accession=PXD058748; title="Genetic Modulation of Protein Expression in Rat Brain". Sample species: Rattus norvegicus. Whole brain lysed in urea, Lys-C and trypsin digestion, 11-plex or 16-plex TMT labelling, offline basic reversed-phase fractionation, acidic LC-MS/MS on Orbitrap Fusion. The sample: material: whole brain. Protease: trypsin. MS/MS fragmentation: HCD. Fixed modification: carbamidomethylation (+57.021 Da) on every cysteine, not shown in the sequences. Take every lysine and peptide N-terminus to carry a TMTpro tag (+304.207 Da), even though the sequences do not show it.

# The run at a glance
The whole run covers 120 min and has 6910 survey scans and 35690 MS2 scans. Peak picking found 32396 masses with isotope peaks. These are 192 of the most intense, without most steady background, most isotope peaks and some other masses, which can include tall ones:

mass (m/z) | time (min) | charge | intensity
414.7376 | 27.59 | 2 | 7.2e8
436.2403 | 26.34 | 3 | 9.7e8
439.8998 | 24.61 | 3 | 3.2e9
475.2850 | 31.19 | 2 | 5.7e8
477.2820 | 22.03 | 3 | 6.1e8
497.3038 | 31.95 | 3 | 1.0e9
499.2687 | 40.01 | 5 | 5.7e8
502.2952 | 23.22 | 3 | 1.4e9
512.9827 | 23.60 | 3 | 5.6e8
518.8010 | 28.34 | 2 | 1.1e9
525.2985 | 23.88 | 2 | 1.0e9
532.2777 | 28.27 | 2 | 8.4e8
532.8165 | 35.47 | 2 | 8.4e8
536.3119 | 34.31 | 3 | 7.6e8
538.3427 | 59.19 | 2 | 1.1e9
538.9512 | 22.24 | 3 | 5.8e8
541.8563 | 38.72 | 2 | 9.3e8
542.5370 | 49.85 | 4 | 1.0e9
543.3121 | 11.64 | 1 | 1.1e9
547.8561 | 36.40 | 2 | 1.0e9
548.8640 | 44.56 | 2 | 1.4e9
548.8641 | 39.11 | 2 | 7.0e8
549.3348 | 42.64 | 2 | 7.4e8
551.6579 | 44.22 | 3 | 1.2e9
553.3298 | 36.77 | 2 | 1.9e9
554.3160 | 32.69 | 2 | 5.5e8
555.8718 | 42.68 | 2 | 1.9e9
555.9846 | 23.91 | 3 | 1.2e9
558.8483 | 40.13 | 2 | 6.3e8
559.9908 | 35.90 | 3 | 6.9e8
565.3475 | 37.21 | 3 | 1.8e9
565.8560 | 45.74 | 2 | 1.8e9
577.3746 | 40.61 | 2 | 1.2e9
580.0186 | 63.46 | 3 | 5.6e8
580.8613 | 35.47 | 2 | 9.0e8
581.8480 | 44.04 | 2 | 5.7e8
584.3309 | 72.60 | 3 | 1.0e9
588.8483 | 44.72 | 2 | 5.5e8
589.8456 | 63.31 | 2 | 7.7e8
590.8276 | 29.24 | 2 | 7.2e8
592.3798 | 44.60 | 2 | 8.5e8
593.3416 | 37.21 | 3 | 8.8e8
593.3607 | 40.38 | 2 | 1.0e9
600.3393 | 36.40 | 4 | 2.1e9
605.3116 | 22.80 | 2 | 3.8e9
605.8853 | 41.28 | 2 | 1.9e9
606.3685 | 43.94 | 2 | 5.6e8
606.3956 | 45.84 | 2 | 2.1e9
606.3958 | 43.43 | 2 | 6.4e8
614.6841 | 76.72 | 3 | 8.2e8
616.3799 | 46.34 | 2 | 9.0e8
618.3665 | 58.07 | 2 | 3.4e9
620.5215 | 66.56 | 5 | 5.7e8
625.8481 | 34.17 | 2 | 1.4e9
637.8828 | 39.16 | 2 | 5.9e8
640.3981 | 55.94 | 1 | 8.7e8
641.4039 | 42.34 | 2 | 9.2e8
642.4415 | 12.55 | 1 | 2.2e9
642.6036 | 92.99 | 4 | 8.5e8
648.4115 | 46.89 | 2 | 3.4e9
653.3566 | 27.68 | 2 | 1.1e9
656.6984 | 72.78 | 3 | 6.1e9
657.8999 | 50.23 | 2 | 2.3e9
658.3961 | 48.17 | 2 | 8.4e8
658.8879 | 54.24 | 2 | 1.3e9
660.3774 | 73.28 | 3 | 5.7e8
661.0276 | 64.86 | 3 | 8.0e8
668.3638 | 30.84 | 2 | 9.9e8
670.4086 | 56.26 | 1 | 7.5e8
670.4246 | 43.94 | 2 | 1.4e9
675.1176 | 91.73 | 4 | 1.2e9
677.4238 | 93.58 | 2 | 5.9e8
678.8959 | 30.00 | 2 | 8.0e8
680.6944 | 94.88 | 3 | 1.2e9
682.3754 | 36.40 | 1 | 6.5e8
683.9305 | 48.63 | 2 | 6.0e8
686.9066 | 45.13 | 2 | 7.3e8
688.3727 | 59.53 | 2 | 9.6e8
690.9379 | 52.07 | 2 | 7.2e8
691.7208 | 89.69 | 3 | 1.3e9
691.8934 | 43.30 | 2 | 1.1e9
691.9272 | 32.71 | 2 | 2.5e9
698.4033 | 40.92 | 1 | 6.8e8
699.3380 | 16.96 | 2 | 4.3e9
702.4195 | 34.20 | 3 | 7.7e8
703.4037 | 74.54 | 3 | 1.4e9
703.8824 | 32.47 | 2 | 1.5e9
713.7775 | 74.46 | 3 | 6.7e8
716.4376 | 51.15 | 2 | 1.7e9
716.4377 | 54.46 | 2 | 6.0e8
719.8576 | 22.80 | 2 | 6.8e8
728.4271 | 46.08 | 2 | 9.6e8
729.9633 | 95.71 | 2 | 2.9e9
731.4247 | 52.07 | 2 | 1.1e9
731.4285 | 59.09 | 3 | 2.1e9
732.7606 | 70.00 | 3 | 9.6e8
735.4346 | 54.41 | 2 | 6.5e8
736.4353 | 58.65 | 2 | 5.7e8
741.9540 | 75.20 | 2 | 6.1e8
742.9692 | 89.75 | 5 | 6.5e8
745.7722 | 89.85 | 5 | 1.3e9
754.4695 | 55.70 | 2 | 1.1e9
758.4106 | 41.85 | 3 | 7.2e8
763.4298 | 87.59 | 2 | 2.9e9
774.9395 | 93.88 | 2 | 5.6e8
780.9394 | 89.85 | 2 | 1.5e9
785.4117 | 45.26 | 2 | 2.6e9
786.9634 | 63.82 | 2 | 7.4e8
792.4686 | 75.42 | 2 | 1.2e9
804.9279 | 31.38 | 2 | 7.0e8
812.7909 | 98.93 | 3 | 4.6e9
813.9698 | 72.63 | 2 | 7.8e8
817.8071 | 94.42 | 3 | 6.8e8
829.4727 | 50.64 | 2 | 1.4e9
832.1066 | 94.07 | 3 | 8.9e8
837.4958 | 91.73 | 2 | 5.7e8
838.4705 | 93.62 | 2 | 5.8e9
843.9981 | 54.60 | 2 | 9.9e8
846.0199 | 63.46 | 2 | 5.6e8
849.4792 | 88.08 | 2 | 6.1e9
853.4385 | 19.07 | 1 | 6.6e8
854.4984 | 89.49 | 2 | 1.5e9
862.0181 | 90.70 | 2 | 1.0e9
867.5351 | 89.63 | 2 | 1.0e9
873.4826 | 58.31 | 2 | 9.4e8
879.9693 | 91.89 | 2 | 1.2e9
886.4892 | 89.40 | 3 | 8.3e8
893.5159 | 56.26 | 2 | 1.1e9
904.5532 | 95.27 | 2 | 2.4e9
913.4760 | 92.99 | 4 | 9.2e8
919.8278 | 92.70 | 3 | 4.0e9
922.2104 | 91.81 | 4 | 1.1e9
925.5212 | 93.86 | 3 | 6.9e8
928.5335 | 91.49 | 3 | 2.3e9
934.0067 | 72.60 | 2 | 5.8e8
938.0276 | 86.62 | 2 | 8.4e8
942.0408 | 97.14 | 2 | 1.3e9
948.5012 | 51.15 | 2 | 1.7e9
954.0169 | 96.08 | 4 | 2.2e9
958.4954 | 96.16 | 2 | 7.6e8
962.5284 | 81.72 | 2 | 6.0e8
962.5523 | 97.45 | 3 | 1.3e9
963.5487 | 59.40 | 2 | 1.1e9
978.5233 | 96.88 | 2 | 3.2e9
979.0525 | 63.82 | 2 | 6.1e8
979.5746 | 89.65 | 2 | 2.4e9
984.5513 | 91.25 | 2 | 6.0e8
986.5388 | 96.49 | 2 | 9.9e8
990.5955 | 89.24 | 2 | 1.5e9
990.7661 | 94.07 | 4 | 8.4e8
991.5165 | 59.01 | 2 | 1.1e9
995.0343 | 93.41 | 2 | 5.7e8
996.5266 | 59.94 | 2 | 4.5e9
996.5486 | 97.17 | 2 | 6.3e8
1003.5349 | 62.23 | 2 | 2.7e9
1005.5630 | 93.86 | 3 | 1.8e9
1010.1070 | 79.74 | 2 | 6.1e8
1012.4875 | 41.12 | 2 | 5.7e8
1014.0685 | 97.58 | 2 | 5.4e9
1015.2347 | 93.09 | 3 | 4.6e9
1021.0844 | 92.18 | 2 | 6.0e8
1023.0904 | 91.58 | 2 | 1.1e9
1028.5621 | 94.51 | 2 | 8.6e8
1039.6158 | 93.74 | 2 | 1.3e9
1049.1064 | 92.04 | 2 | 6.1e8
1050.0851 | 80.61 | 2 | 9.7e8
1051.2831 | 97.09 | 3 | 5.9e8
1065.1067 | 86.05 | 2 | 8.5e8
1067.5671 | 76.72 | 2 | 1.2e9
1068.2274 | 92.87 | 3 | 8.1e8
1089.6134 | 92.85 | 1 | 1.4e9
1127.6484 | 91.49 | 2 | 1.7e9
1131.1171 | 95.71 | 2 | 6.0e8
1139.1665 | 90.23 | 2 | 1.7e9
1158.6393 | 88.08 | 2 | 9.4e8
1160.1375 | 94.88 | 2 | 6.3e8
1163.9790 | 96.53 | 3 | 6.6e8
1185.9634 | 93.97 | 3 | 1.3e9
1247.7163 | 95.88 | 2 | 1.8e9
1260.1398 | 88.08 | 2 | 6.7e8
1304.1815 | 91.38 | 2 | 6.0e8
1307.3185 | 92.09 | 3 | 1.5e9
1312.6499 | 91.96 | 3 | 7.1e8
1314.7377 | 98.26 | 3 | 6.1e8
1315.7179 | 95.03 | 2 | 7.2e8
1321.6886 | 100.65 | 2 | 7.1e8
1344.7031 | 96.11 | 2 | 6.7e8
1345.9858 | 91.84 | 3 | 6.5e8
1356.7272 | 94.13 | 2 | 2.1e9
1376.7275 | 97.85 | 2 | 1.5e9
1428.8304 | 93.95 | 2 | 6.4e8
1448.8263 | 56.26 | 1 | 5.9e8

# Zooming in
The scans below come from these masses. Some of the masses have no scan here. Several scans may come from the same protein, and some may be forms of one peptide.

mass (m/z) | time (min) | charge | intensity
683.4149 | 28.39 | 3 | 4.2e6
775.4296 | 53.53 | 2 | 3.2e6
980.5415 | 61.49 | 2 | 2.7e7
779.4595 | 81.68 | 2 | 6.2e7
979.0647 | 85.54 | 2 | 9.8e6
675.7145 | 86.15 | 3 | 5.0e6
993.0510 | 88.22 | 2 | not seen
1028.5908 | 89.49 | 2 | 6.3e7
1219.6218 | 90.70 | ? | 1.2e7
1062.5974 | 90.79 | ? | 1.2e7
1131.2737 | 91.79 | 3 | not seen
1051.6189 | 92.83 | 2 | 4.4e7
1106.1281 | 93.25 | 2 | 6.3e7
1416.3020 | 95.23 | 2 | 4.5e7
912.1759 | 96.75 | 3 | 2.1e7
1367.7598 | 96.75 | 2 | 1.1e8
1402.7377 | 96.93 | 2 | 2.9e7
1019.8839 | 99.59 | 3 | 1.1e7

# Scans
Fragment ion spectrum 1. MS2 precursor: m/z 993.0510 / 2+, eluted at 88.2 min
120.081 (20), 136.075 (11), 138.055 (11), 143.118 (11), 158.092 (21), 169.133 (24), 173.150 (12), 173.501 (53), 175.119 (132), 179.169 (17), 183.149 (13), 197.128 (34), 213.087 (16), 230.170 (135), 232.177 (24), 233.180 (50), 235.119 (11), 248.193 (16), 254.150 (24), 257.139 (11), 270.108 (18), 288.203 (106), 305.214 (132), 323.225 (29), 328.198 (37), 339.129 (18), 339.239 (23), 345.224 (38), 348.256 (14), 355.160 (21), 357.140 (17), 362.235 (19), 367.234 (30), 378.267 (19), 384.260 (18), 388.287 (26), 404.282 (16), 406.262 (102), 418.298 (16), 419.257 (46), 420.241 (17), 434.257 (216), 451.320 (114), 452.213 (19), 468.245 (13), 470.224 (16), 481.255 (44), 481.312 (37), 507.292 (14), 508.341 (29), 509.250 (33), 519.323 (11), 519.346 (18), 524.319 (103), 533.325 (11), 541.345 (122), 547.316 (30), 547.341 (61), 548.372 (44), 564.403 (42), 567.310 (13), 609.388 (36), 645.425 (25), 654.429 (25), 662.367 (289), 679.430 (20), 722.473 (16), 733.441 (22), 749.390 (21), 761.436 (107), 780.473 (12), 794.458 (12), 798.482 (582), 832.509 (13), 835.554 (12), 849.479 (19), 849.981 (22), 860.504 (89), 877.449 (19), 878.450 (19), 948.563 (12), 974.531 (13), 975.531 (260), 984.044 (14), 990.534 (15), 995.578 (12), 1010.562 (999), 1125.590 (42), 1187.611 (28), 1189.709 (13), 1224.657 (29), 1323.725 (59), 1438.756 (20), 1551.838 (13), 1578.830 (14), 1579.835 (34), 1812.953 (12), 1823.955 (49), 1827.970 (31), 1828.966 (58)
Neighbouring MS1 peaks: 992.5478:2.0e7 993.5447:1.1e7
Ions assigned: y1 +R (175.119), y2 +L (288.203), y3 +G (345.224), y5 +PV (541.345), y6 +I (654.429), y8 +GS (798.482), y10 +PD (1010.562), y11 +D (1125.590), y12 +V (1224.657), y13 +V (1323.725), y14 +D (1438.756), y15 +L (1551.838), b1 +E (434.257), b2 +L (547.341), b3 +D (662.367), b4 +V (761.436), b5 +V (860.504), b6 +D (975.531), b8 +PD (1187.611), y1-NH3 (158.092), y3-NH3 (328.198), y5-NH3 (524.319), y8-H2O (780.473), a1 (406.262), a2 (519.346), a4 (733.441), a5 (832.509), precursor-H2O^2+ (984.044), PV-CO internal (169.133), PV internal (197.128), DP internal (213.087), PVG internal (254.150), PDG internal (270.108), PDGS internal (357.140), IPVG internal (367.234), PDGSI internal (470.224), whole tag (305.214)
Best candidate: ELDVVDPDGSIPVGLR
ID confidence: 99%

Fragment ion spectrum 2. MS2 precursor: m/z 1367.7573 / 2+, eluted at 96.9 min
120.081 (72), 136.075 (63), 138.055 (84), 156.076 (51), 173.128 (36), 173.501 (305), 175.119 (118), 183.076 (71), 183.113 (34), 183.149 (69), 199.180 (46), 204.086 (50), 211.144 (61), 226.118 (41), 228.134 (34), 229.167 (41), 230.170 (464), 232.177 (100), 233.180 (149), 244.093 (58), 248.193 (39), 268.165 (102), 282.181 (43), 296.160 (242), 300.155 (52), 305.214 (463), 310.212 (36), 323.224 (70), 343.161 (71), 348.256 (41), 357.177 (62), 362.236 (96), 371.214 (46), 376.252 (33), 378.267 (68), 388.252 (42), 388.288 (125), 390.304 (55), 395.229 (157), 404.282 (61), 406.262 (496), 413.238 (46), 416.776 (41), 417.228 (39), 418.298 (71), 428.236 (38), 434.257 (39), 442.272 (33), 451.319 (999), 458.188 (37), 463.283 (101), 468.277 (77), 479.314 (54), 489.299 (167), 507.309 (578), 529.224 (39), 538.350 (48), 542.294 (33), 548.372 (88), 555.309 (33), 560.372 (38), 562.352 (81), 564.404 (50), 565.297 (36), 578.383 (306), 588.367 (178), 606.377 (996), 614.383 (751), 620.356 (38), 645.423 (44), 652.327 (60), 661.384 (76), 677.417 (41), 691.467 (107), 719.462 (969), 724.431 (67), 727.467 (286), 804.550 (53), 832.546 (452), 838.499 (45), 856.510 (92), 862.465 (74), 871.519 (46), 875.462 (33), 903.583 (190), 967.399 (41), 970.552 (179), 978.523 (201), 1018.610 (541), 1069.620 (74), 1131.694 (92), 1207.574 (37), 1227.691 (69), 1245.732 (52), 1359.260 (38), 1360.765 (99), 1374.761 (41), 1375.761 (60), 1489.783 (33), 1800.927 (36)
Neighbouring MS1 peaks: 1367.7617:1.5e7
Ions assigned: y1 +K (451.319), y2 +Y (614.383), y3 +I (727.467), y4 +E (856.510), y5 +N (970.552), y6 +V (1069.620), y8 +GT (1227.691), y9 +F (1374.761), y10 +D (1489.783), b1 +T (406.262), b2 +T (507.309), b3 +V (606.377), b4 +L (719.462), b5 +L (832.546), b6 +A (903.583), b7 +D (1018.610), b8 +I (1131.694), b9 +N (1245.732), b10 +D (1360.765), y4-H2O (838.499), b2-H2O (489.299), b3-H2O (588.367), a1 (378.267), a2 (479.314), a3 (578.383), a4 (691.467), a5 (804.550), IN internal (228.134), NE internal (244.093), LAD internal (300.155), DIN internal (343.161), NEI internal (357.177), LLAD internal (413.238), DIND internal (458.188), immonium F (120.081), immonium Y (136.075), whole tag (305.214), y9 iso1 (1375.761)
Best candidate: TTVLLADINDFGTVNEIYK
ID confidence: 99%

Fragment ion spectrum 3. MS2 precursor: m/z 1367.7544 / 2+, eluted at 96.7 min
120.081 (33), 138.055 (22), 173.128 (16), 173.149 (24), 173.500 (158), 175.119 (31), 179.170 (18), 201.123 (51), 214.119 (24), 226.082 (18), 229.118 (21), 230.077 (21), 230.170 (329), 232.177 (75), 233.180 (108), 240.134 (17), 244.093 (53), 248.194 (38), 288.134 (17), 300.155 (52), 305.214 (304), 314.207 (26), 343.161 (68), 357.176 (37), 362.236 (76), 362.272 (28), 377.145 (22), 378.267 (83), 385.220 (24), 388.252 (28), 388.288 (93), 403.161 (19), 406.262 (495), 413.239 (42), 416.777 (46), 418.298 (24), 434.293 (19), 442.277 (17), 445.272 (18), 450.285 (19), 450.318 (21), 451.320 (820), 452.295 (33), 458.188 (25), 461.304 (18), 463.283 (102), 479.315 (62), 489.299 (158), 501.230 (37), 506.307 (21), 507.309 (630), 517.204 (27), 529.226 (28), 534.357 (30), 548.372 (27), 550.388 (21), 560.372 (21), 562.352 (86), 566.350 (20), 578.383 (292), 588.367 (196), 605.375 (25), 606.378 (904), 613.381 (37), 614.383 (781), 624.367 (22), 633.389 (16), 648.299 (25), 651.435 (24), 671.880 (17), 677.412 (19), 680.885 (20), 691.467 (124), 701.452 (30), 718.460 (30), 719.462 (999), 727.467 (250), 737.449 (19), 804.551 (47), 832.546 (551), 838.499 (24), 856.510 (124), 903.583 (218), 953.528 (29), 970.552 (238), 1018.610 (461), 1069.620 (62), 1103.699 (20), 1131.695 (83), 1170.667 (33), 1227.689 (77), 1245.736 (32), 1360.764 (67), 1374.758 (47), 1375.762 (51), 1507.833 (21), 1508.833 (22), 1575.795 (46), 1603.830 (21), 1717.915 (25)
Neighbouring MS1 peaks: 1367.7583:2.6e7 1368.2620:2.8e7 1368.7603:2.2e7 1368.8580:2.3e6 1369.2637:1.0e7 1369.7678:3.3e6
Same precursor as scan 2 and at about the same time. Recurring here: that scan's y1, y2, y3, y4, y5, y6, y8 and y9.
Ions assigned: y1 +K (451.320), y2 +Y (614.383), y3 +I (727.467), y4 +E (856.510), y5 +N (970.552), y6 +V (1069.620), y7 +T (1170.667), y8 +G (1227.689), y9 +F (1374.758), y11 +ND (1603.830), b1 +T (406.262), b2 +T (507.309), b3 +V (606.378), b4 +L (719.462), b5 +L (832.546), b6 +A (903.583), b7 +D (1018.610), b8 +I (1131.695), b9 +N (1245.736), b10 +D (1360.764), b11 +F (1507.833), y1-NH3 (434.293), y4-H2O (838.499), y5-NH3 (953.528), b2-H2O (489.299), b3-H2O (588.367), b4-H2O (701.452), a1 (378.267), a2 (479.315), a3 (578.383), a4 (691.467), a5 (804.551), a8 (1103.699), TV-CO internal (173.128), TV internal (201.123), VN internal (214.119), NE-H2O internal (226.082), DI internal (229.118), ND internal (230.077), NE internal (244.093), LAD internal (300.155), TVL internal (314.207), DIN internal (343.161), NEI internal (357.176), NDF internal (377.145), LLAD internal (413.239), DIND internal (458.188), immonium F (120.081), whole tag (305.214), y9 iso1 (1375.762), b11 iso1 (1508.833)
Best candidate: TTVLLADINDFGTVNEIYK
ID confidence: 99%

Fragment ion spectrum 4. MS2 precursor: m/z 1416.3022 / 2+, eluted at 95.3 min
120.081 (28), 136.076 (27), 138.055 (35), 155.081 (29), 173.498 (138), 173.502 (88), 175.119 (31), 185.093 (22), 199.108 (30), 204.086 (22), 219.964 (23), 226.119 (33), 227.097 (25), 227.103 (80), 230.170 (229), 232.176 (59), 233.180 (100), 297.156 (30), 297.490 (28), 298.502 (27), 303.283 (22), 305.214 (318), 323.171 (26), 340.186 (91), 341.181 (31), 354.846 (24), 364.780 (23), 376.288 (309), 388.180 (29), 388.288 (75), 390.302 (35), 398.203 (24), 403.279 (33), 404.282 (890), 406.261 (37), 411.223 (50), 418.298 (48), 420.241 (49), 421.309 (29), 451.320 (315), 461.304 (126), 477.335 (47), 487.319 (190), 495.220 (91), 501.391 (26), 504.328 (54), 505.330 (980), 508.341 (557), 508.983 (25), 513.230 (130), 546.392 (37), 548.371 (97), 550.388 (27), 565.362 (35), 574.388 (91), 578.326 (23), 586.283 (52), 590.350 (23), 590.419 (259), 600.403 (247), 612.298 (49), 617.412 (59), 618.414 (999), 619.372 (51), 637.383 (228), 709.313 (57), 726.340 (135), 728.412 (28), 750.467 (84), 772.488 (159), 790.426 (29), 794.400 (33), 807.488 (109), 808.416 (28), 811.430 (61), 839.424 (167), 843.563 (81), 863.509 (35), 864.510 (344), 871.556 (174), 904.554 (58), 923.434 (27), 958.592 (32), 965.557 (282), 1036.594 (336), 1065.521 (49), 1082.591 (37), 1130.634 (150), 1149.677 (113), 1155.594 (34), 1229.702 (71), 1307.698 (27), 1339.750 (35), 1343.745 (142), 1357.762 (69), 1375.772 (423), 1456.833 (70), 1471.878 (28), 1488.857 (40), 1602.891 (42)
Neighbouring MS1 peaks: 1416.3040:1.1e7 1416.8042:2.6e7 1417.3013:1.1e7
Ions assigned: y1 +K (451.320), y2 +G (508.341), y3 +E (637.383), y4 +L (750.467), y5 +G (807.488), y6 +G (864.510), y7 +T (965.557), y8 +A (1036.594), y9 +I (1149.677), y11 +PE (1375.772), y12 +L (1488.857), y13 +N (1602.891), b1 +V (404.282), b2 +T (505.330), b3 +L (618.414), b5 +PG (772.488), b6 +V (871.556), b7 +S (958.592), b9 +GD (1130.634), b10 +V (1229.702), b11 +N (1343.745), b12 +L (1456.833), y3-H2O (619.372), y11-H2O (1357.762), b2-H2O (487.319), b3-H2O (600.403), a1 (376.288), a2 (477.335), a3 (590.419), a6 (843.563), PG internal (155.081), PE-CO internal (199.108), PE internal (227.103), LPE internal (340.186), PGVS internal (341.181), PGVSG internal (398.203), PEIA internal (411.223), PGVSGD internal (513.230), whole tag (305.214)
Best candidate: VTLPGVSGDVNLPEIATGGLEGK
ID confidence: 99%

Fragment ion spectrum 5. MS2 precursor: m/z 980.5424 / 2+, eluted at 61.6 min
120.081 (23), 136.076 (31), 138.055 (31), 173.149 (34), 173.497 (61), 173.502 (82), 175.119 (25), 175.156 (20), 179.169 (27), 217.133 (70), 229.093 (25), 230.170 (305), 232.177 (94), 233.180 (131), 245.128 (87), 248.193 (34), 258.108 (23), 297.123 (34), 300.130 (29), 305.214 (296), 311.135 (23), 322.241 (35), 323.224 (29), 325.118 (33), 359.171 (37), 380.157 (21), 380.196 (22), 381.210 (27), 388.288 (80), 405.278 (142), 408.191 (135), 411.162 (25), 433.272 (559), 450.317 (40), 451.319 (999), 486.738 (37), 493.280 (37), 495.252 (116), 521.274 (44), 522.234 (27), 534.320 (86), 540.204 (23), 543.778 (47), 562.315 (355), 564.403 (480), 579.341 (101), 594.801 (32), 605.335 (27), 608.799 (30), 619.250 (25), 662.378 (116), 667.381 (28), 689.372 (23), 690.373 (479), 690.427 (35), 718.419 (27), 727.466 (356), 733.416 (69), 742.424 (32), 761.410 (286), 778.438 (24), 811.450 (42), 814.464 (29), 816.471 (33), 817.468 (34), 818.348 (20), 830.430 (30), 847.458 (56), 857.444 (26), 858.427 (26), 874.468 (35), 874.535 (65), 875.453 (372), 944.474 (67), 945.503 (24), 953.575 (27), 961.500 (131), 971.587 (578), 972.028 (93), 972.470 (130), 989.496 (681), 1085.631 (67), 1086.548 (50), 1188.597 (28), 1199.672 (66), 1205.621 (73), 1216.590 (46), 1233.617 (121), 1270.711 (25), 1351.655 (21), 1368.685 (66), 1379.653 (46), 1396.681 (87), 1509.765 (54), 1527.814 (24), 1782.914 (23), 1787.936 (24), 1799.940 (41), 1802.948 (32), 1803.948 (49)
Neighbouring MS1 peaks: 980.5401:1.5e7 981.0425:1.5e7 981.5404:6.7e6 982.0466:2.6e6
Ions assigned: y1 +K (451.319), y2 +I (564.403), y3 +Y (727.466), y4 +F (874.535), y5 +P (971.587), y6 +N (1085.631), y7 +N (1199.672), y8 +A (1270.711), y10 +EQ (1527.814), b1 +Q (433.272), b2 +E (562.315), b3 +Q (690.373), b4 +A (761.410), b5 +N (875.453), b6 +N (989.496), b7 +P (1086.548), b8 +F (1233.617), b9 +Y (1396.681), b10 +I (1509.765), b5-H2O (857.444), b5-NH3 (858.427), b6-NH3 (972.470), b8-NH3 (1216.590), b9-NH3 (1379.653), a1 (405.278), a2 (534.320), a3 (662.378), a4 (733.416), a5 (847.458), a6 (961.500), a8 (1205.621), a9 (1368.685), precursor-NH3^2+ (972.028), PF-CO internal (217.133), NN internal (229.093), PF internal (245.128), EQ internal (258.108), ANN internal (300.130), NPF internal (359.171), PFY internal (408.191), PFYI internal (521.274), NPFY internal (522.234), immonium F (120.081), immonium Y (136.076), whole tag (305.214)
Best candidate: QEQANNPFYIK
ID confidence: 99%

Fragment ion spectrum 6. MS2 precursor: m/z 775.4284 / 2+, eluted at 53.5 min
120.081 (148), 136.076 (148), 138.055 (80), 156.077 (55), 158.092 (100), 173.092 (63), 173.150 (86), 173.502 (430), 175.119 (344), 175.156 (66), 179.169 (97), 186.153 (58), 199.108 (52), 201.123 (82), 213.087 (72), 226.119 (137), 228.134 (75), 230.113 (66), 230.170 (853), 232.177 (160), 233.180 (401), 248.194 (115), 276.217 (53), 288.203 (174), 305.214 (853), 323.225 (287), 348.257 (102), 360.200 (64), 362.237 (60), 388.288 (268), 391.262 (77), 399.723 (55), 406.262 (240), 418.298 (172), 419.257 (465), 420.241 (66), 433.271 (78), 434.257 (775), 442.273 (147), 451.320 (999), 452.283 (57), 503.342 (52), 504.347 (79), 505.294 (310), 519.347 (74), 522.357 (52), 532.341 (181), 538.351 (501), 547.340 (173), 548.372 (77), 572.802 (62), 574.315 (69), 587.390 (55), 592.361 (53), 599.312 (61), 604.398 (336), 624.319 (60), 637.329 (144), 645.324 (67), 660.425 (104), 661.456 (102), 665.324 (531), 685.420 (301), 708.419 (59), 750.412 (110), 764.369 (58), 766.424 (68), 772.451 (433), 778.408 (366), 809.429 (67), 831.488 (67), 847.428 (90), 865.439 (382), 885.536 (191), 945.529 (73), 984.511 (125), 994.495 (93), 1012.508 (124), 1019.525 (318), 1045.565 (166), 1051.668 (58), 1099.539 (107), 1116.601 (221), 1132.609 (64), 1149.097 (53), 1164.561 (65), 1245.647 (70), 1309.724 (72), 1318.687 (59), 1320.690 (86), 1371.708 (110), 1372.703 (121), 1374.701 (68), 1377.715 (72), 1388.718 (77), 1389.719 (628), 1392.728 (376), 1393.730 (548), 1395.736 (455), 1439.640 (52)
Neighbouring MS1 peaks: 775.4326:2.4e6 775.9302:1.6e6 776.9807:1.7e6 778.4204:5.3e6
Ions assigned: y1 +K (451.320), y2 +S (538.351), y3 +F (685.420), y4 +S (772.451), y5 +L (885.536), y6 +C (1045.565), y7 +A (1116.601), b1 +E (434.257), b2 +A (505.294), b3 +C (665.324), b4 +L (778.408), b5 +S (865.439), b6 +F (1012.508), b7 +S (1099.539), b5-H2O (847.428), b6-H2O (994.495), a1 (406.262), a3 (637.329), a4 (750.412), a6 (984.511), precursor-H2O^2+ (766.424), immonium F (120.081), whole tag (305.214)
Best candidate: EACLSFSK
ID confidence: 99%

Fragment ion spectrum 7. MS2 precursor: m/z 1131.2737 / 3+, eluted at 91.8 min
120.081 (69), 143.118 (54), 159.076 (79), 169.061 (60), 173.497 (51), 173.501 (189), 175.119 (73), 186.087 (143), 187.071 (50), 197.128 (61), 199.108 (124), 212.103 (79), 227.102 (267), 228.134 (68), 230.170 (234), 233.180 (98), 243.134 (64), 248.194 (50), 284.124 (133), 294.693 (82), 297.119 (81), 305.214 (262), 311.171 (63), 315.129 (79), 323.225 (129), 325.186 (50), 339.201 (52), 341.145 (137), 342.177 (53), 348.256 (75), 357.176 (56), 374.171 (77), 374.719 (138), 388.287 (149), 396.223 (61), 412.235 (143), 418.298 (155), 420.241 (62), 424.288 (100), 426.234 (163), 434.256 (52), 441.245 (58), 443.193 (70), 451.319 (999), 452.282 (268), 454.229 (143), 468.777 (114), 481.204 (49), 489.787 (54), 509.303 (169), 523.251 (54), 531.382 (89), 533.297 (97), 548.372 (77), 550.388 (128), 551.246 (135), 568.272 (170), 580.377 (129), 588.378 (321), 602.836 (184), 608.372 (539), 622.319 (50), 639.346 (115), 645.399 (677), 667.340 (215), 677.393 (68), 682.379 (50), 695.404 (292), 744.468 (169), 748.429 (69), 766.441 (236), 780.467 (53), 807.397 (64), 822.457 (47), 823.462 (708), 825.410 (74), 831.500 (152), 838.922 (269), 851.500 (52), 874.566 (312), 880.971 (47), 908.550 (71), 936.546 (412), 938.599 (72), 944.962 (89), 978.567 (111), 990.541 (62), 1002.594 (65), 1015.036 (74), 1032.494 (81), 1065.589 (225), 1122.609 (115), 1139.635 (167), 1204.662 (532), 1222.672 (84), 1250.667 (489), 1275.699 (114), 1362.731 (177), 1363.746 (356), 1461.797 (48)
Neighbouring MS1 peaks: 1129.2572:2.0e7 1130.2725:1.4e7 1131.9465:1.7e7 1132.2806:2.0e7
Ions assigned: y1 +K (451.319), y2 +H (588.378), y2^2+ (294.693), y3 +G (645.399), y4 +V (744.468), y5 +S (831.500), y6 +F (978.567), y6^2+ (489.787), y8 +PE (1204.662), y8^2+ (602.836), y9 +A (1275.699), y10 +S (1362.731), y11 +V (1461.797), y17^2+ (1015.036), b1 +F (452.282), b2 +G (509.303), b3 +V (608.372), b4 +S (695.404), b5 +A (766.441), b6 +G (823.462), b7 +L (936.546), b8 +E (1065.589), b9 +G (1122.609), b10 +Q (1250.667), b11 +I (1363.746), b4-H2O (677.393), b5-H2O (748.429), a1 (424.288), a3 (580.377), a7 (908.550), a10 (1222.672), SA internal (159.076), EG-H2O internal (169.061), GQ internal (186.087), EG internal (187.071), PE-CO internal (199.108), PE internal (227.102), LN internal (228.134), LE internal (243.134), PEG internal (284.124), EGQ-H2O internal (297.119), EGQ internal (315.129), QIP internal (339.201), PEGG internal (341.145), GGLN internal (342.177), GLEG internal (357.176), PEF internal (374.171), GQIP internal (396.223), PEGGL internal (454.229), PEGGLN internal (568.272), immonium F (120.081), whole tag (305.214)
Best candidate: FGVSAGLEGQIPEGGLNVSAPEFSVGHK
ID confidence: 99%

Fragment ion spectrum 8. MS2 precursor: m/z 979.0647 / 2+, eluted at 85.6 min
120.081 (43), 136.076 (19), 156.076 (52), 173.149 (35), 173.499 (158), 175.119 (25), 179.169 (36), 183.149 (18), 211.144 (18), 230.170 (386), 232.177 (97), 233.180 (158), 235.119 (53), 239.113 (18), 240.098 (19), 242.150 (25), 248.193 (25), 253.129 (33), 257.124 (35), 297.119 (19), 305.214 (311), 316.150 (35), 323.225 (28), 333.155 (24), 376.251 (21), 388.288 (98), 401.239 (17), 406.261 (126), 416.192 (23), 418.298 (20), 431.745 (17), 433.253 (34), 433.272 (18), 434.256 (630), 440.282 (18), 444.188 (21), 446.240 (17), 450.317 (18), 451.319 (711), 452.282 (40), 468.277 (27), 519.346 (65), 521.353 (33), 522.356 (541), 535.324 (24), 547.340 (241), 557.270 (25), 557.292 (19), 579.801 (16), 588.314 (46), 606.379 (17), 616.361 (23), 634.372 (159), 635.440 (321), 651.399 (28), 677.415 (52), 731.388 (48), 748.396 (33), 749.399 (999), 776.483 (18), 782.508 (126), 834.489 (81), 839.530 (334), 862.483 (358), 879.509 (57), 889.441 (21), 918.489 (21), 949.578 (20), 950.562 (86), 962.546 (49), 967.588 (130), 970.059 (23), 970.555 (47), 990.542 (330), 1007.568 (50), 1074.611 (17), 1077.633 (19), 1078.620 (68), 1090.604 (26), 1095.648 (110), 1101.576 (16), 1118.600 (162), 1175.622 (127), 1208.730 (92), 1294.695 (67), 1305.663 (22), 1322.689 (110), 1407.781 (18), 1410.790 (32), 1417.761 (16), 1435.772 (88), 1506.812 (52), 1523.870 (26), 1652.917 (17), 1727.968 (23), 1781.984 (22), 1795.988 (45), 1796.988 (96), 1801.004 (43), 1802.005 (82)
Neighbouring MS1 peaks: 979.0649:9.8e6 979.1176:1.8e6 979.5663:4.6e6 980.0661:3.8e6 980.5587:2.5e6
Ions assigned: y1 +K (451.319), y2 +A (522.356), y3 +L (635.440), y4 +F (782.508), y5 +G (839.530), y6 +Q (967.588), y7 +Q (1095.648), y8 +I (1208.730), y10 +SD (1410.790), y11 +L (1523.870), b1 +E (434.256), b2 +L (547.340), b3 +S (634.372), b4 +D (749.399), b5 +I (862.483), b6 +Q (990.542), b7 +Q (1118.600), b8 +G (1175.622), b9 +F (1322.689), b10 +L (1435.772), b11 +A (1506.812), y6-NH3 (950.562), y7-NH3 (1078.620), b3-H2O (616.361), b4-H2O (731.388), b7-NH3 (1101.576), b9-NH3 (1305.663), b10-H2O (1417.761), a1 (406.261), a2 (519.346), a3 (606.379), a5 (834.489), a6 (962.546), a7 (1090.604), a9 (1294.695), a10 (1407.781), precursor-H2O^2+ (970.059), precursor-NH3^2+ (970.555), IQ internal (242.150), QQ internal (257.124), LSD internal (316.150), QGF internal (333.155), QGFL internal (446.240), immonium F (120.081), whole tag (305.214)
Best candidate: ELSDIQQGFLAK
ID confidence: 99%

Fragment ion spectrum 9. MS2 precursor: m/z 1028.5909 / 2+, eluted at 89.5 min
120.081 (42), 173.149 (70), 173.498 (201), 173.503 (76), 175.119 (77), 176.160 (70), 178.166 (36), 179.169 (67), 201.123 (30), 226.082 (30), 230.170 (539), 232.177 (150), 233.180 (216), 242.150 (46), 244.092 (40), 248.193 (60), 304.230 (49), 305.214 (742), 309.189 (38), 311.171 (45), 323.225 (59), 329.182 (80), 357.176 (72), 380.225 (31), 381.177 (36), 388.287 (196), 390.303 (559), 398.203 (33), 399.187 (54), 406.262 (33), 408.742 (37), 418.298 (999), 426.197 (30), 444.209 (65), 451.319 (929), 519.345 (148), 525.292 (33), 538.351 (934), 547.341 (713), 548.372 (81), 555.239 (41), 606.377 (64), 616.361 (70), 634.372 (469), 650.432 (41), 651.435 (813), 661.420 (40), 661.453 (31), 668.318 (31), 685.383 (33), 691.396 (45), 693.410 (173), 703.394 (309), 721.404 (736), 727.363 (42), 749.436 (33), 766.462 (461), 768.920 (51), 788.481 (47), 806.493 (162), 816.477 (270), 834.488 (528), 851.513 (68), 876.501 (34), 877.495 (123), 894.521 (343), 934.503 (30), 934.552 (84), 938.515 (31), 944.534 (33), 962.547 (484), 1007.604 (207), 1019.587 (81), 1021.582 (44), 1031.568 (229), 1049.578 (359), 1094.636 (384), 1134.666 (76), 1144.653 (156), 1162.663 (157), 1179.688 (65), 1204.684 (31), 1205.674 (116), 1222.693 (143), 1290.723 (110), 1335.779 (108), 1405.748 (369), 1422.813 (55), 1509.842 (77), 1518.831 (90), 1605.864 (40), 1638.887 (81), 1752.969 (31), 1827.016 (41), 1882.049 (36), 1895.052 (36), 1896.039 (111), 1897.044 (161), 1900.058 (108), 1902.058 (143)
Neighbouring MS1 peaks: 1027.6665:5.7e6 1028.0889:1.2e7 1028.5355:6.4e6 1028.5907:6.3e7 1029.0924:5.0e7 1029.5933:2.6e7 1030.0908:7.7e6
Ions assigned: y1 +K (451.319), y2 +S (538.351), y3 +L (651.435), y4 +D (766.462), y5 +Q (894.521), y6 +L (1007.604), y7 +S (1094.636), y8 +Q (1222.693), y9 +I (1335.779), y10 +S (1422.813), y11 +S (1509.842), y12 +E (1638.887), b1 +I (418.298), b2 +E (547.341), b3 +S (634.372), b4 +S (721.404), b5 +I (834.488), b6 +Q (962.547), b7 +S (1049.578), b8 +L (1162.663), b9 +Q (1290.723), b10 +D (1405.748), b11 +L (1518.831), b12 +S (1605.864), y4-NH3 (749.436), y5-NH3 (877.495), y8-H2O (1204.684), y8-NH3 (1205.674), b3-H2O (616.361), b4-H2O (703.394), b5-H2O (816.477), b6-H2O (944.534), b7-H2O (1031.568), b8-H2O (1144.653), a1 (390.303), a2 (519.345), a3 (606.377), a4 (693.410), a5 (806.493), a6 (934.552), a7 (1021.582), a8 (1134.666), precursor-H2O^2+ (1019.587), SI internal (201.123), IQ internal (242.150), QD internal (244.092), SIQ-H2O internal (311.171), SIQ internal (329.182), LQD internal (357.176), SLQD internal (444.209), whole tag (305.214)
Best candidate: IESSIQSLQDLSK
ID confidence: 99%

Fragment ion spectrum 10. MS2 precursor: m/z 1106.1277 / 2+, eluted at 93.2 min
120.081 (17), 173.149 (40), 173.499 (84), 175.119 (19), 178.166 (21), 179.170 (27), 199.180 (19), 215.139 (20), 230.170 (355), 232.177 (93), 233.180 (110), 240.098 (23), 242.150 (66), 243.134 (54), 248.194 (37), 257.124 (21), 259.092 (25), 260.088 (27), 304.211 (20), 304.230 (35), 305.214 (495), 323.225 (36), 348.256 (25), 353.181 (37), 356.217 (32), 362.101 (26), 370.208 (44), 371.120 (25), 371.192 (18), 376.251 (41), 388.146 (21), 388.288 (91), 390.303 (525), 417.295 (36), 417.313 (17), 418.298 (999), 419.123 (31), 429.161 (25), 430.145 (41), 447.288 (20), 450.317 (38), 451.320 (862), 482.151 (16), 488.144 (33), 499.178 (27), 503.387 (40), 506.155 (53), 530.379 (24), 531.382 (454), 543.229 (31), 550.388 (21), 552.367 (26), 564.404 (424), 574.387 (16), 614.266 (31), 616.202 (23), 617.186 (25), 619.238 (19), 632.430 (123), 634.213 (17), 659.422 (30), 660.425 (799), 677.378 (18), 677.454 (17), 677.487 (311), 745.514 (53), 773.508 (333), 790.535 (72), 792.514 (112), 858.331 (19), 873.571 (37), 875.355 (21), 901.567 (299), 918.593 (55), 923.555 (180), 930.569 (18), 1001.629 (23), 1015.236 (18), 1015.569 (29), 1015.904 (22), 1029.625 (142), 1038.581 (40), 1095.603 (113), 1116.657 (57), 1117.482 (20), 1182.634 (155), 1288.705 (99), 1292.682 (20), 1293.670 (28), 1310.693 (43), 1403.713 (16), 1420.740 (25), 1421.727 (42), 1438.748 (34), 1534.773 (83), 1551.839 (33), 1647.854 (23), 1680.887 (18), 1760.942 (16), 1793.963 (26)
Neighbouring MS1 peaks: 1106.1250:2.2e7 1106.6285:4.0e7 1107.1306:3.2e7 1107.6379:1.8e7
Ions assigned: y1 +K (451.320), y2 +L (564.404), y3 +I (677.487), y4 +D (792.514), y5 +M (923.555), y6 +D (1038.581), y7 +G (1095.603), y8 +S (1182.634), y9 +Q (1310.693), y10 +Q (1438.748), y11 +L (1551.839), y12 +E (1680.887), y13 +L (1793.963), b1 +I (418.298), b2 +L (531.382), b3 +E (660.425), b4 +L (773.508), b5 +Q (901.567), b6 +Q (1029.625), b7 +S (1116.657), b9 +GD (1288.705), b11 +MD (1534.773), b12 +I (1647.854), b13 +L (1760.942), y9-H2O (1292.682), y9-NH3 (1293.670), y10-H2O (1420.740), y10-NH3 (1421.727), a1 (390.303), a2 (503.387), a3 (632.430), a4 (745.514), a5 (873.571), a6 (1001.629), LE-CO internal (215.139), LQ internal (242.150), LE internal (243.134), QQ internal (257.124), SGD internal (260.088), ELQ-H2O internal (353.181), LEL internal (356.217), DMD internal (362.101), LQQ internal (370.208), ELQ internal (371.192), QSGD internal (388.146), GDMD internal (419.123), whole tag (305.214)
Best candidate: ILELQQSGDMDILK
ID confidence: 99%

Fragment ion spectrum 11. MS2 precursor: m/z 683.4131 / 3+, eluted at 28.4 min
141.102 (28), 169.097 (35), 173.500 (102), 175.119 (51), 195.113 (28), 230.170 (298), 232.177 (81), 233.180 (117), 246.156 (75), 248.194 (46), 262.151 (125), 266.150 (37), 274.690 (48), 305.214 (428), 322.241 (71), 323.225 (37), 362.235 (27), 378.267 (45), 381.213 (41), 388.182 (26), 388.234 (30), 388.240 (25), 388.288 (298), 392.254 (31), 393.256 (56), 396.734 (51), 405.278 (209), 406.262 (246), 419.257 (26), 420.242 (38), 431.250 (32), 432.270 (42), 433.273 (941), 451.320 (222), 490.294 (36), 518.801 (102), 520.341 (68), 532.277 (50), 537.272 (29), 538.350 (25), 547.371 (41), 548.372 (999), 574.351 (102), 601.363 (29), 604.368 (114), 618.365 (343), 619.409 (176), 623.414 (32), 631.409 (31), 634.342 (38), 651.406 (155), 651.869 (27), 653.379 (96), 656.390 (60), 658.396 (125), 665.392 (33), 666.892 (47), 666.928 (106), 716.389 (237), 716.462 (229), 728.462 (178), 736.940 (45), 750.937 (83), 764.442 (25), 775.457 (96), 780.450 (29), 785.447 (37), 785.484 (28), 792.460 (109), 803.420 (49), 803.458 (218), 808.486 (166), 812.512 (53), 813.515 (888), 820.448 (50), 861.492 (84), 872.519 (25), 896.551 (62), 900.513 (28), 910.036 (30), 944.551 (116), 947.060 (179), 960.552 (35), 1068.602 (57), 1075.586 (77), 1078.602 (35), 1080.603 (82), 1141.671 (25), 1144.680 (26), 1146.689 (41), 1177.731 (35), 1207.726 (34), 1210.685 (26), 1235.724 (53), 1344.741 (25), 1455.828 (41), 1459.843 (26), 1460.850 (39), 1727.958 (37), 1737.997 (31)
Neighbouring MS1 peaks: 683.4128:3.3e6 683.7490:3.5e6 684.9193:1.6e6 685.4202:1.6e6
Ions assigned: y1 +K (451.320), y2 +P (548.372), y2^2+ (274.690), y3 +A (619.409), y4 +P (716.462), y5 +P (813.515), y6^2+ +K (623.414), y7^2+ +S (666.928), y10^2+ +PAD (808.486), b1 +Q (433.273), b3 +PA (601.363), b4 +D (716.389), b5 +S (803.420), b6 +K (1235.724), b6^2+ (618.365), b7^2+ +P (666.892), b9^2+ +PA (750.937), a1 (405.278), a6 (1207.726), PA-CO internal (141.102), PA internal (169.097), PP internal (195.113), PPA internal (266.150), SK internal (520.341), PADSK internal (803.458), PADSKP internal (900.513), whole tag (305.214)
Best candidate: QPADSKPPAPK
ID confidence: 99%

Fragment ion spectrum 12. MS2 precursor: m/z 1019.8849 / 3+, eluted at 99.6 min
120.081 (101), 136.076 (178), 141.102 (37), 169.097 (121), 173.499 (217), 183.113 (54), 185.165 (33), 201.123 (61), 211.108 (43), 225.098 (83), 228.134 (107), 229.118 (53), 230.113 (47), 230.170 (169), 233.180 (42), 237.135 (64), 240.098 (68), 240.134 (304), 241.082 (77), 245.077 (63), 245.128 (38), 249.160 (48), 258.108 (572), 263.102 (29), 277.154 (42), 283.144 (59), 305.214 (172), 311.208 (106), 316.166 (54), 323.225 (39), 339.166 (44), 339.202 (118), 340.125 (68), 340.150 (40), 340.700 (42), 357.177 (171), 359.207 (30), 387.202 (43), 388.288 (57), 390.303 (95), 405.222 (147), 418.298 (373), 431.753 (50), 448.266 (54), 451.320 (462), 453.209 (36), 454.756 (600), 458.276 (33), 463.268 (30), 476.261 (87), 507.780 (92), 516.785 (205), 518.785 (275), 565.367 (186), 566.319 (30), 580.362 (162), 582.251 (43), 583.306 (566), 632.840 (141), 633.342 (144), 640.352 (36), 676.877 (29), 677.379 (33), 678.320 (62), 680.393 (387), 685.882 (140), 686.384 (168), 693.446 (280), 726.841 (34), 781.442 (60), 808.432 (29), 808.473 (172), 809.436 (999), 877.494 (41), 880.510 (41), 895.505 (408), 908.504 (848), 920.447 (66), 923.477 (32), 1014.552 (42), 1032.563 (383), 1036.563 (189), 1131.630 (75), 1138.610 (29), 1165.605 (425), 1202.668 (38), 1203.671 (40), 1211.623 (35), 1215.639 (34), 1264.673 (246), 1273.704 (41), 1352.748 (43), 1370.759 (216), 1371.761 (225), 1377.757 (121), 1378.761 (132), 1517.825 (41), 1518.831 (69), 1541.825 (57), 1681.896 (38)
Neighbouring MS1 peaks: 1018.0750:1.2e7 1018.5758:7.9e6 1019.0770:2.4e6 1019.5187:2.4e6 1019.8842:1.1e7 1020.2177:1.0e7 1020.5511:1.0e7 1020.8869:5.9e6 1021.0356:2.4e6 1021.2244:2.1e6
Ions assigned: y1 +K (451.320), y2 +E (580.362), y3 +L (693.446), y4 +D (808.473), y5 +S (895.505), y6 +H (1032.563), y6^2+ (516.785), y7 +V (1131.630), y7^2+ (566.319), y8 +A (1202.668), y9 +A (1273.704), y10 +P (1370.759), y10^2+ (685.882), y11 +F (1517.825), b1 +L (418.298), b2 +F (565.367), b3 +D (680.393), b4 +E (809.436), b5 +V (908.504), b6 +Q (1036.563), b7 +E (1165.605), b8 +V (1264.673), b9 +I (1377.757), y5-H2O (877.494), y6-H2O (1014.552), y6-H2O^2+ (507.780), y10-H2O (1352.748), y10-H2O^2+ (676.877), a1 (390.303), a4 (781.442), a5 (880.510), PA-CO internal (141.102), PA internal (169.097), EV-CO internal (201.123), EV-H2O internal (211.108), HS internal (225.098), VQ internal (228.134), EV internal (229.118), QE-CO internal (230.113), VH internal (237.135), QE-H2O internal (240.098), PAA internal (240.134), DE internal (245.077), FP internal (245.128), IY-CO internal (249.160), QE internal (258.108), FD internal (263.102), IY internal (277.154), FPA internal (316.166), EVQ-H2O internal (339.166), PAAV internal (339.202), HSD internal (340.125), EVQ internal (357.177), FPAA internal (387.202), HSDL internal (453.209), PAAVH internal (476.261), immonium F (120.081), immonium Y (136.076), whole tag (305.214), y10-H2O^2+ iso1 (677.379), y10^2+ iso1 (686.384), y8 iso1 (1203.671), y10 iso1 (1371.761), b9 iso1 (1378.761), y11 iso1 (1518.831)
Best candidate: LFDEVQEVIYFPAAVHSDLEK
ID confidence: 99%

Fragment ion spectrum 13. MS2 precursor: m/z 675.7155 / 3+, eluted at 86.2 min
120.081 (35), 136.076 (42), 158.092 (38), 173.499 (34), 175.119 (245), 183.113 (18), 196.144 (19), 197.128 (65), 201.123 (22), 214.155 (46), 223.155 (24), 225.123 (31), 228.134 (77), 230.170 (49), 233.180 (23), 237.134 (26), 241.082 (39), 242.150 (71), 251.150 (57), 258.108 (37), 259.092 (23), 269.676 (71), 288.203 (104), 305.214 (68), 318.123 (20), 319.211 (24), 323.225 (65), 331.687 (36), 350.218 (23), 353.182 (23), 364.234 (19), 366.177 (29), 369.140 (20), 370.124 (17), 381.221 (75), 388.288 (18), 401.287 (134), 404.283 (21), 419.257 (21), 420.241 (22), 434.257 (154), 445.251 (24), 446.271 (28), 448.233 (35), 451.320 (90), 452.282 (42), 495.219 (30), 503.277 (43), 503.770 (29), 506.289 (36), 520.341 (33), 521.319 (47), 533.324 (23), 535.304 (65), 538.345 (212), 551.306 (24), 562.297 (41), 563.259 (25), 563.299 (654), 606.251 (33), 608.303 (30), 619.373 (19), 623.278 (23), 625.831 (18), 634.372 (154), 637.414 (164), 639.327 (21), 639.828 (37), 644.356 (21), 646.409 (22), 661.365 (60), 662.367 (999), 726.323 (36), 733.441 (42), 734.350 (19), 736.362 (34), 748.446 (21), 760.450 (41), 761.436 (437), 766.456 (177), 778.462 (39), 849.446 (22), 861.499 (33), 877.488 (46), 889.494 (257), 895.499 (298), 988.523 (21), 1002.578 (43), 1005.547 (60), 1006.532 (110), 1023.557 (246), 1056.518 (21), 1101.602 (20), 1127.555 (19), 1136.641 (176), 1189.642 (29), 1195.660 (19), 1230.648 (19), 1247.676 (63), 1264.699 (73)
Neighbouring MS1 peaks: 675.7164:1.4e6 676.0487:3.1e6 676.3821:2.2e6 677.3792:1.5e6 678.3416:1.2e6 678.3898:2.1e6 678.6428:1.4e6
Ions assigned: y1 +R (175.119), y2 +L (288.203), y3 +L (401.287), y4 +H (538.345), y4^2+ (269.676), y5 +V (637.414), y5^2+ (319.211), y6 +E (766.456), y7 +E (895.499), y8 +Q (1023.557), y9 +L (1136.641), y10 +Q (1264.699), b1 +E (434.257), b2 +E (563.299), b3 +V (662.367), b4 +V (761.436), b5 +Q (889.494), b6 +L (1002.578), y1-NH3 (158.092), y4-NH3 (521.319), y6-H2O (748.446), y7-H2O (877.488), y8-H2O (1005.547), y8-NH3 (1006.532), y8-H2O^2+ (503.277), y8-NH3^2+ (503.770), y10-NH3 (1247.676), b3-H2O (644.356), a2 (535.304), a3 (634.372), a4 (733.441), a5 (861.499), QL-CO internal (214.155), HL-CO internal (223.155), VQ internal (228.134), VH internal (237.134), EE-H2O internal (241.082), QL internal (242.150), HL internal (251.150), QE internal (258.108), EE internal (259.092), VHL internal (350.218), HLL internal (364.234), EVH internal (366.177), EEVH internal (495.219), whole tag (305.214)
Best candidate: EEVVQLQEEVHLLR
ID confidence: 99%

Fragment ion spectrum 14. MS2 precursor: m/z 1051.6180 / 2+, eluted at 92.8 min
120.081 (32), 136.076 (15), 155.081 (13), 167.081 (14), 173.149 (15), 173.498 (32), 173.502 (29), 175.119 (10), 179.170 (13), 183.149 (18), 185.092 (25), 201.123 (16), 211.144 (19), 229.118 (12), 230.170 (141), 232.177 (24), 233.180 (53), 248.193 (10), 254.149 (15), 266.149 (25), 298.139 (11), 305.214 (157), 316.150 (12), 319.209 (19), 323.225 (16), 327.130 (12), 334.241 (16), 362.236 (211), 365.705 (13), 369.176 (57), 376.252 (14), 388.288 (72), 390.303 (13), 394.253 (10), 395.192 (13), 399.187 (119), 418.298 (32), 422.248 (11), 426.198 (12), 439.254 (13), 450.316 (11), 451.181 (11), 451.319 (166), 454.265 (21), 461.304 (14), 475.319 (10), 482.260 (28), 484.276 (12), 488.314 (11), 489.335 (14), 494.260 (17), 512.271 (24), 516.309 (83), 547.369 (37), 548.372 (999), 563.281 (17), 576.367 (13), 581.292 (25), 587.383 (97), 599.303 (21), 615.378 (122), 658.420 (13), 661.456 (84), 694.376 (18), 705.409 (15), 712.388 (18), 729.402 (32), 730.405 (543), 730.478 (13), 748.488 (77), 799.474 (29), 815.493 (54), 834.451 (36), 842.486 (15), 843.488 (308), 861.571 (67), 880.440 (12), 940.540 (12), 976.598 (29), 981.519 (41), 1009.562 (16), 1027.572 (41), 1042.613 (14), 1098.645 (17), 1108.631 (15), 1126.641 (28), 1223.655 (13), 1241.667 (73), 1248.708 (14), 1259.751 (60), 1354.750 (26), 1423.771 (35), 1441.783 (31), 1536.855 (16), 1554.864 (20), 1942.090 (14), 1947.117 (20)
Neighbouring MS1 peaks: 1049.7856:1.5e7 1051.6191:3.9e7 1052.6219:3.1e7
Ions assigned: y1 +K (451.319), y2 +P (548.372), y3 +L (661.456), y4 +S (748.488), y5 +L (861.571), y6 +D (976.598), y9 +PSV (1259.751), b1 +G (362.236), b3 +PG (516.309), b4 +V (615.378), b5 +D (730.405), b6 +L (843.488), b7 +P (940.540), b8 +S (1027.572), b9 +V (1126.641), b10 +D (1241.667), b11 +L (1354.750), b12 +S (1441.783), b13 +L (1554.864), y4-H2O (730.478), b5-H2O (712.388), b8-H2O (1009.562), b9-H2O (1108.631), b10-H2O (1223.655), b12-H2O (1423.771), b13-H2O (1536.855), a1 (334.241), a3 (488.314), a4 (587.383), a6 (815.493), a9 (1098.645), precursor-H2O^2+ (1042.613), PG internal (155.081), PS-H2O internal (167.081), LP-CO internal (183.149), PS internal (185.092), LS internal (201.123), LP internal (211.144), DL internal (229.118), PGV internal (254.149), DLS-H2O internal (298.139), DLS internal (316.150), PGVD internal (369.176), PSVD internal (399.187), PGVDL internal (482.260), PSVDL internal (512.271), PSVDLS internal (599.303), whole tag (305.214)
Best candidate: GPGVDLPSVDLSLPK
ID confidence: 99%

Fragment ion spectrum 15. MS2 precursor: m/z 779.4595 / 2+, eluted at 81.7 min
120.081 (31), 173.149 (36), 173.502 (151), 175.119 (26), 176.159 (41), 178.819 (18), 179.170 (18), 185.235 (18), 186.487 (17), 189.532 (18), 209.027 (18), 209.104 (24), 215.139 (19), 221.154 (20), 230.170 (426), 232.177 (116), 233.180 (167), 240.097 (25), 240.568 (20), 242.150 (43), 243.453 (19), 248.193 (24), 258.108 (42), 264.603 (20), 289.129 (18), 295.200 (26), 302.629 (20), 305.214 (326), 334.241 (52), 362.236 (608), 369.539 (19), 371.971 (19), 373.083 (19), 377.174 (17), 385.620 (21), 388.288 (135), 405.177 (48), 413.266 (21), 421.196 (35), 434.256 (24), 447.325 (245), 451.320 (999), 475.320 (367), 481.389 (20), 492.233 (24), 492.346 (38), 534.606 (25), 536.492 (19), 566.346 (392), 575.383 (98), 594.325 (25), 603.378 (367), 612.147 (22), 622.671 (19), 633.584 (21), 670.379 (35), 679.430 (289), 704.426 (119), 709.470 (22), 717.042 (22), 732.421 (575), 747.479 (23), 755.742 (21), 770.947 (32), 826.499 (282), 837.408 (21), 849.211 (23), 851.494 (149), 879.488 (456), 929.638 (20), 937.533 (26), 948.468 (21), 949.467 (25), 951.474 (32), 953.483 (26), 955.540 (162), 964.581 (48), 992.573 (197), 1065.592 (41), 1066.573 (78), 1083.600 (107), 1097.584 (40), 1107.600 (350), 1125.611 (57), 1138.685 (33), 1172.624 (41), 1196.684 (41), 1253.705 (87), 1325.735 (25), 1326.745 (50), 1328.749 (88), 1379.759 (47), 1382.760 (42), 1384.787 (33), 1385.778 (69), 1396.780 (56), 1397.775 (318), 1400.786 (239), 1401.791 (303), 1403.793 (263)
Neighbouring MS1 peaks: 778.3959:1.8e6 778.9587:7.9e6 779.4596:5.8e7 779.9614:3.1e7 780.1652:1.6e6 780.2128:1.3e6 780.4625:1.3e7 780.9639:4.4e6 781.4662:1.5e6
Ions assigned: y1 +K (451.320), y2 +D (566.346), y3 +L (679.430), y4 +F (826.499), y5 +E (955.540), y6 +Q (1083.600), y7 +I (1196.684), b1 +G (362.236), b2 +I (475.320), b3 +Q (603.378), b4 +E (732.421), b5 +F (879.488), b6 +L (992.573), b7 +D (1107.600), y5-H2O (937.533), y6-H2O (1065.592), y6-NH3 (1066.573), a1 (334.241), a2 (447.325), a3 (575.383), a4 (704.426), a5 (851.494), a6 (964.581), precursor-NH3^2+ (770.947), QE-H2O internal (240.097), IQ internal (242.150), QE internal (258.108), QEF internal (405.177), immonium F (120.081), whole tag (305.214)
Best candidate: GIQEFLDK
ID confidence: 99%

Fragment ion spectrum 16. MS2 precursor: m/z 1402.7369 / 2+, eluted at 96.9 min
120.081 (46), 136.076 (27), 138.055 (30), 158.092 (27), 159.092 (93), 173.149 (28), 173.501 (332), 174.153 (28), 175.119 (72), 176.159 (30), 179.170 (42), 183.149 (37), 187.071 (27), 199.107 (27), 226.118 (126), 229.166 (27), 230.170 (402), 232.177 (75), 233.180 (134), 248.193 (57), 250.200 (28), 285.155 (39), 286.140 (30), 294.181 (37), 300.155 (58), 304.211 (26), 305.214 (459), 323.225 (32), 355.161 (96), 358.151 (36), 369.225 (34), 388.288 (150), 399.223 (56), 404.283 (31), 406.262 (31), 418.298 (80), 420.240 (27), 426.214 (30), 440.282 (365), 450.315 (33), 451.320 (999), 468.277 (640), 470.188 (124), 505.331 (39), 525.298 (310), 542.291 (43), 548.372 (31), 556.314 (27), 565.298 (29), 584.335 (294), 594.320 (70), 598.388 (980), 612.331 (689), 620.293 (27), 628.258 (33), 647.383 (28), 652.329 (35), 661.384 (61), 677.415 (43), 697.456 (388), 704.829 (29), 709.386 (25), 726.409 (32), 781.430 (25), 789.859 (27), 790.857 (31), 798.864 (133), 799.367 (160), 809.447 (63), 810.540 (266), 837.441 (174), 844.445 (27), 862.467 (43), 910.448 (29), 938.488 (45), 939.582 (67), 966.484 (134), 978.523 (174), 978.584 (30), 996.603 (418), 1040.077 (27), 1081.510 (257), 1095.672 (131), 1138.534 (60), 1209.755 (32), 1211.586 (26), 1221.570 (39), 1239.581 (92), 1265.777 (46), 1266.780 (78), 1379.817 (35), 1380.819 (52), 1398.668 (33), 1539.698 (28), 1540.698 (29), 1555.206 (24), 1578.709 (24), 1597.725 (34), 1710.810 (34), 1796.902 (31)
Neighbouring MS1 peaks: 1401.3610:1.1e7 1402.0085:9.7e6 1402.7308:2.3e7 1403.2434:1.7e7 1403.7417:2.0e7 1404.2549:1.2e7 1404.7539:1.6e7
Ions assigned: y1 +K (451.320), y2 +F (598.388), y3 +V (697.456), y4 +L (810.540), y5 +E (939.582), y6 +G (996.603), y7 +V (1095.672), y9 +GL (1265.777), y10 +N (1379.817), b1 +Y (468.277), b2 +G (525.298), b3 +S (612.331), b4 +P (709.386), b5 +Q (837.441), b6 +E (966.484), b7 +D (1081.510), b8 +G (1138.534), b9 +T (1239.581), b11 +WN (1539.698), b3-H2O (594.320), b9-H2O (1221.570), b12-H2O (1578.709), a1 (440.282), a3 (584.335), a5 (809.447), a6 (938.488), a9 (1211.586), GE internal (187.071), PQ internal (226.118), NGL internal (285.155), VGE internal (286.140), GEL internal (300.155), PQE internal (355.161), WNG internal (358.151), LVGE internal (399.223), PQED internal (470.188), PQEDGT internal (628.258), immonium F (120.081), immonium Y (136.076), immonium W (159.092), whole tag (305.214), y10 iso1 (1380.819), b11 iso1 (1540.698)
Best candidate: YGSPQEDGTWNGLVGELVFK
ID confidence: 99%

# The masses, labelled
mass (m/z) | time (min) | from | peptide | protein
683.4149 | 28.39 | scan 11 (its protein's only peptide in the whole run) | QPADSKPPAPK | Chat (rests on one peptide)
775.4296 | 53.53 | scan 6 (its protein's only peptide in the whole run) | EACLSFSK | Dipk2a (rests on one peptide)
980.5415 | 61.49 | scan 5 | QEQANNPFYIK | Ap3d1
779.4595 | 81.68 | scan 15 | GIQEFLDK | Grid2
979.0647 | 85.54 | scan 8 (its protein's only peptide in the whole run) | ELSDIQQGFLAK | Bag1 (rests on one peptide)
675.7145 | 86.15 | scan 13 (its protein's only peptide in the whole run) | EEVVQLQEEVHLLR | Kazn (rests on one peptide)
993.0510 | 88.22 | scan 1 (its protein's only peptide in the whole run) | ELDVVDPDGSIPVGLR | Lmod1 (rests on one peptide)
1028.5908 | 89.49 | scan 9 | IESSIQSLQDLSK | Grid2
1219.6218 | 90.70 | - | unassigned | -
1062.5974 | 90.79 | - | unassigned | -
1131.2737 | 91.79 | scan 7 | FGVSAGLEGQIPEGGLNVSAPEFSVGHK | Ahnak
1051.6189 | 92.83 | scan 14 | GPGVDLPSVDLSLPK | Ahnak
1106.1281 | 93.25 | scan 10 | ILELQQSGDMDILK | Grid2
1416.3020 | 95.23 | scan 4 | VTLPGVSGDVNLPEIATGGLEGK | Ahnak
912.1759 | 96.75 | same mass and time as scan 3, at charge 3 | TTVLLADINDFGTVNEIYK | Rida
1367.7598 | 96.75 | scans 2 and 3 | TTVLLADINDFGTVNEIYK | Rida
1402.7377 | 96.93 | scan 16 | YGSPQEDGTWNGLVGELVFK | Grid2
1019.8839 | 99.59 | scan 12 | LFDEVQEVIYFPAAVHSDLEK | Scrn3

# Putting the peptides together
- Scans 4, 7 and 14: 3 peptides of AHNAK nucleoprotein (Ahnak, A0ABK0LFP9). These scans cover residues 351-378, 497-519 and 5084-5098 of its 5678 residues.
- Scans 9, 10, 15 and 16: 4 peptides of Glutamate receptor ionotropic, delta-2 (Grid2, Q63226). These scans cover residues 180-187, 496-515, 661-673 and 788-801 of its 1007 residues.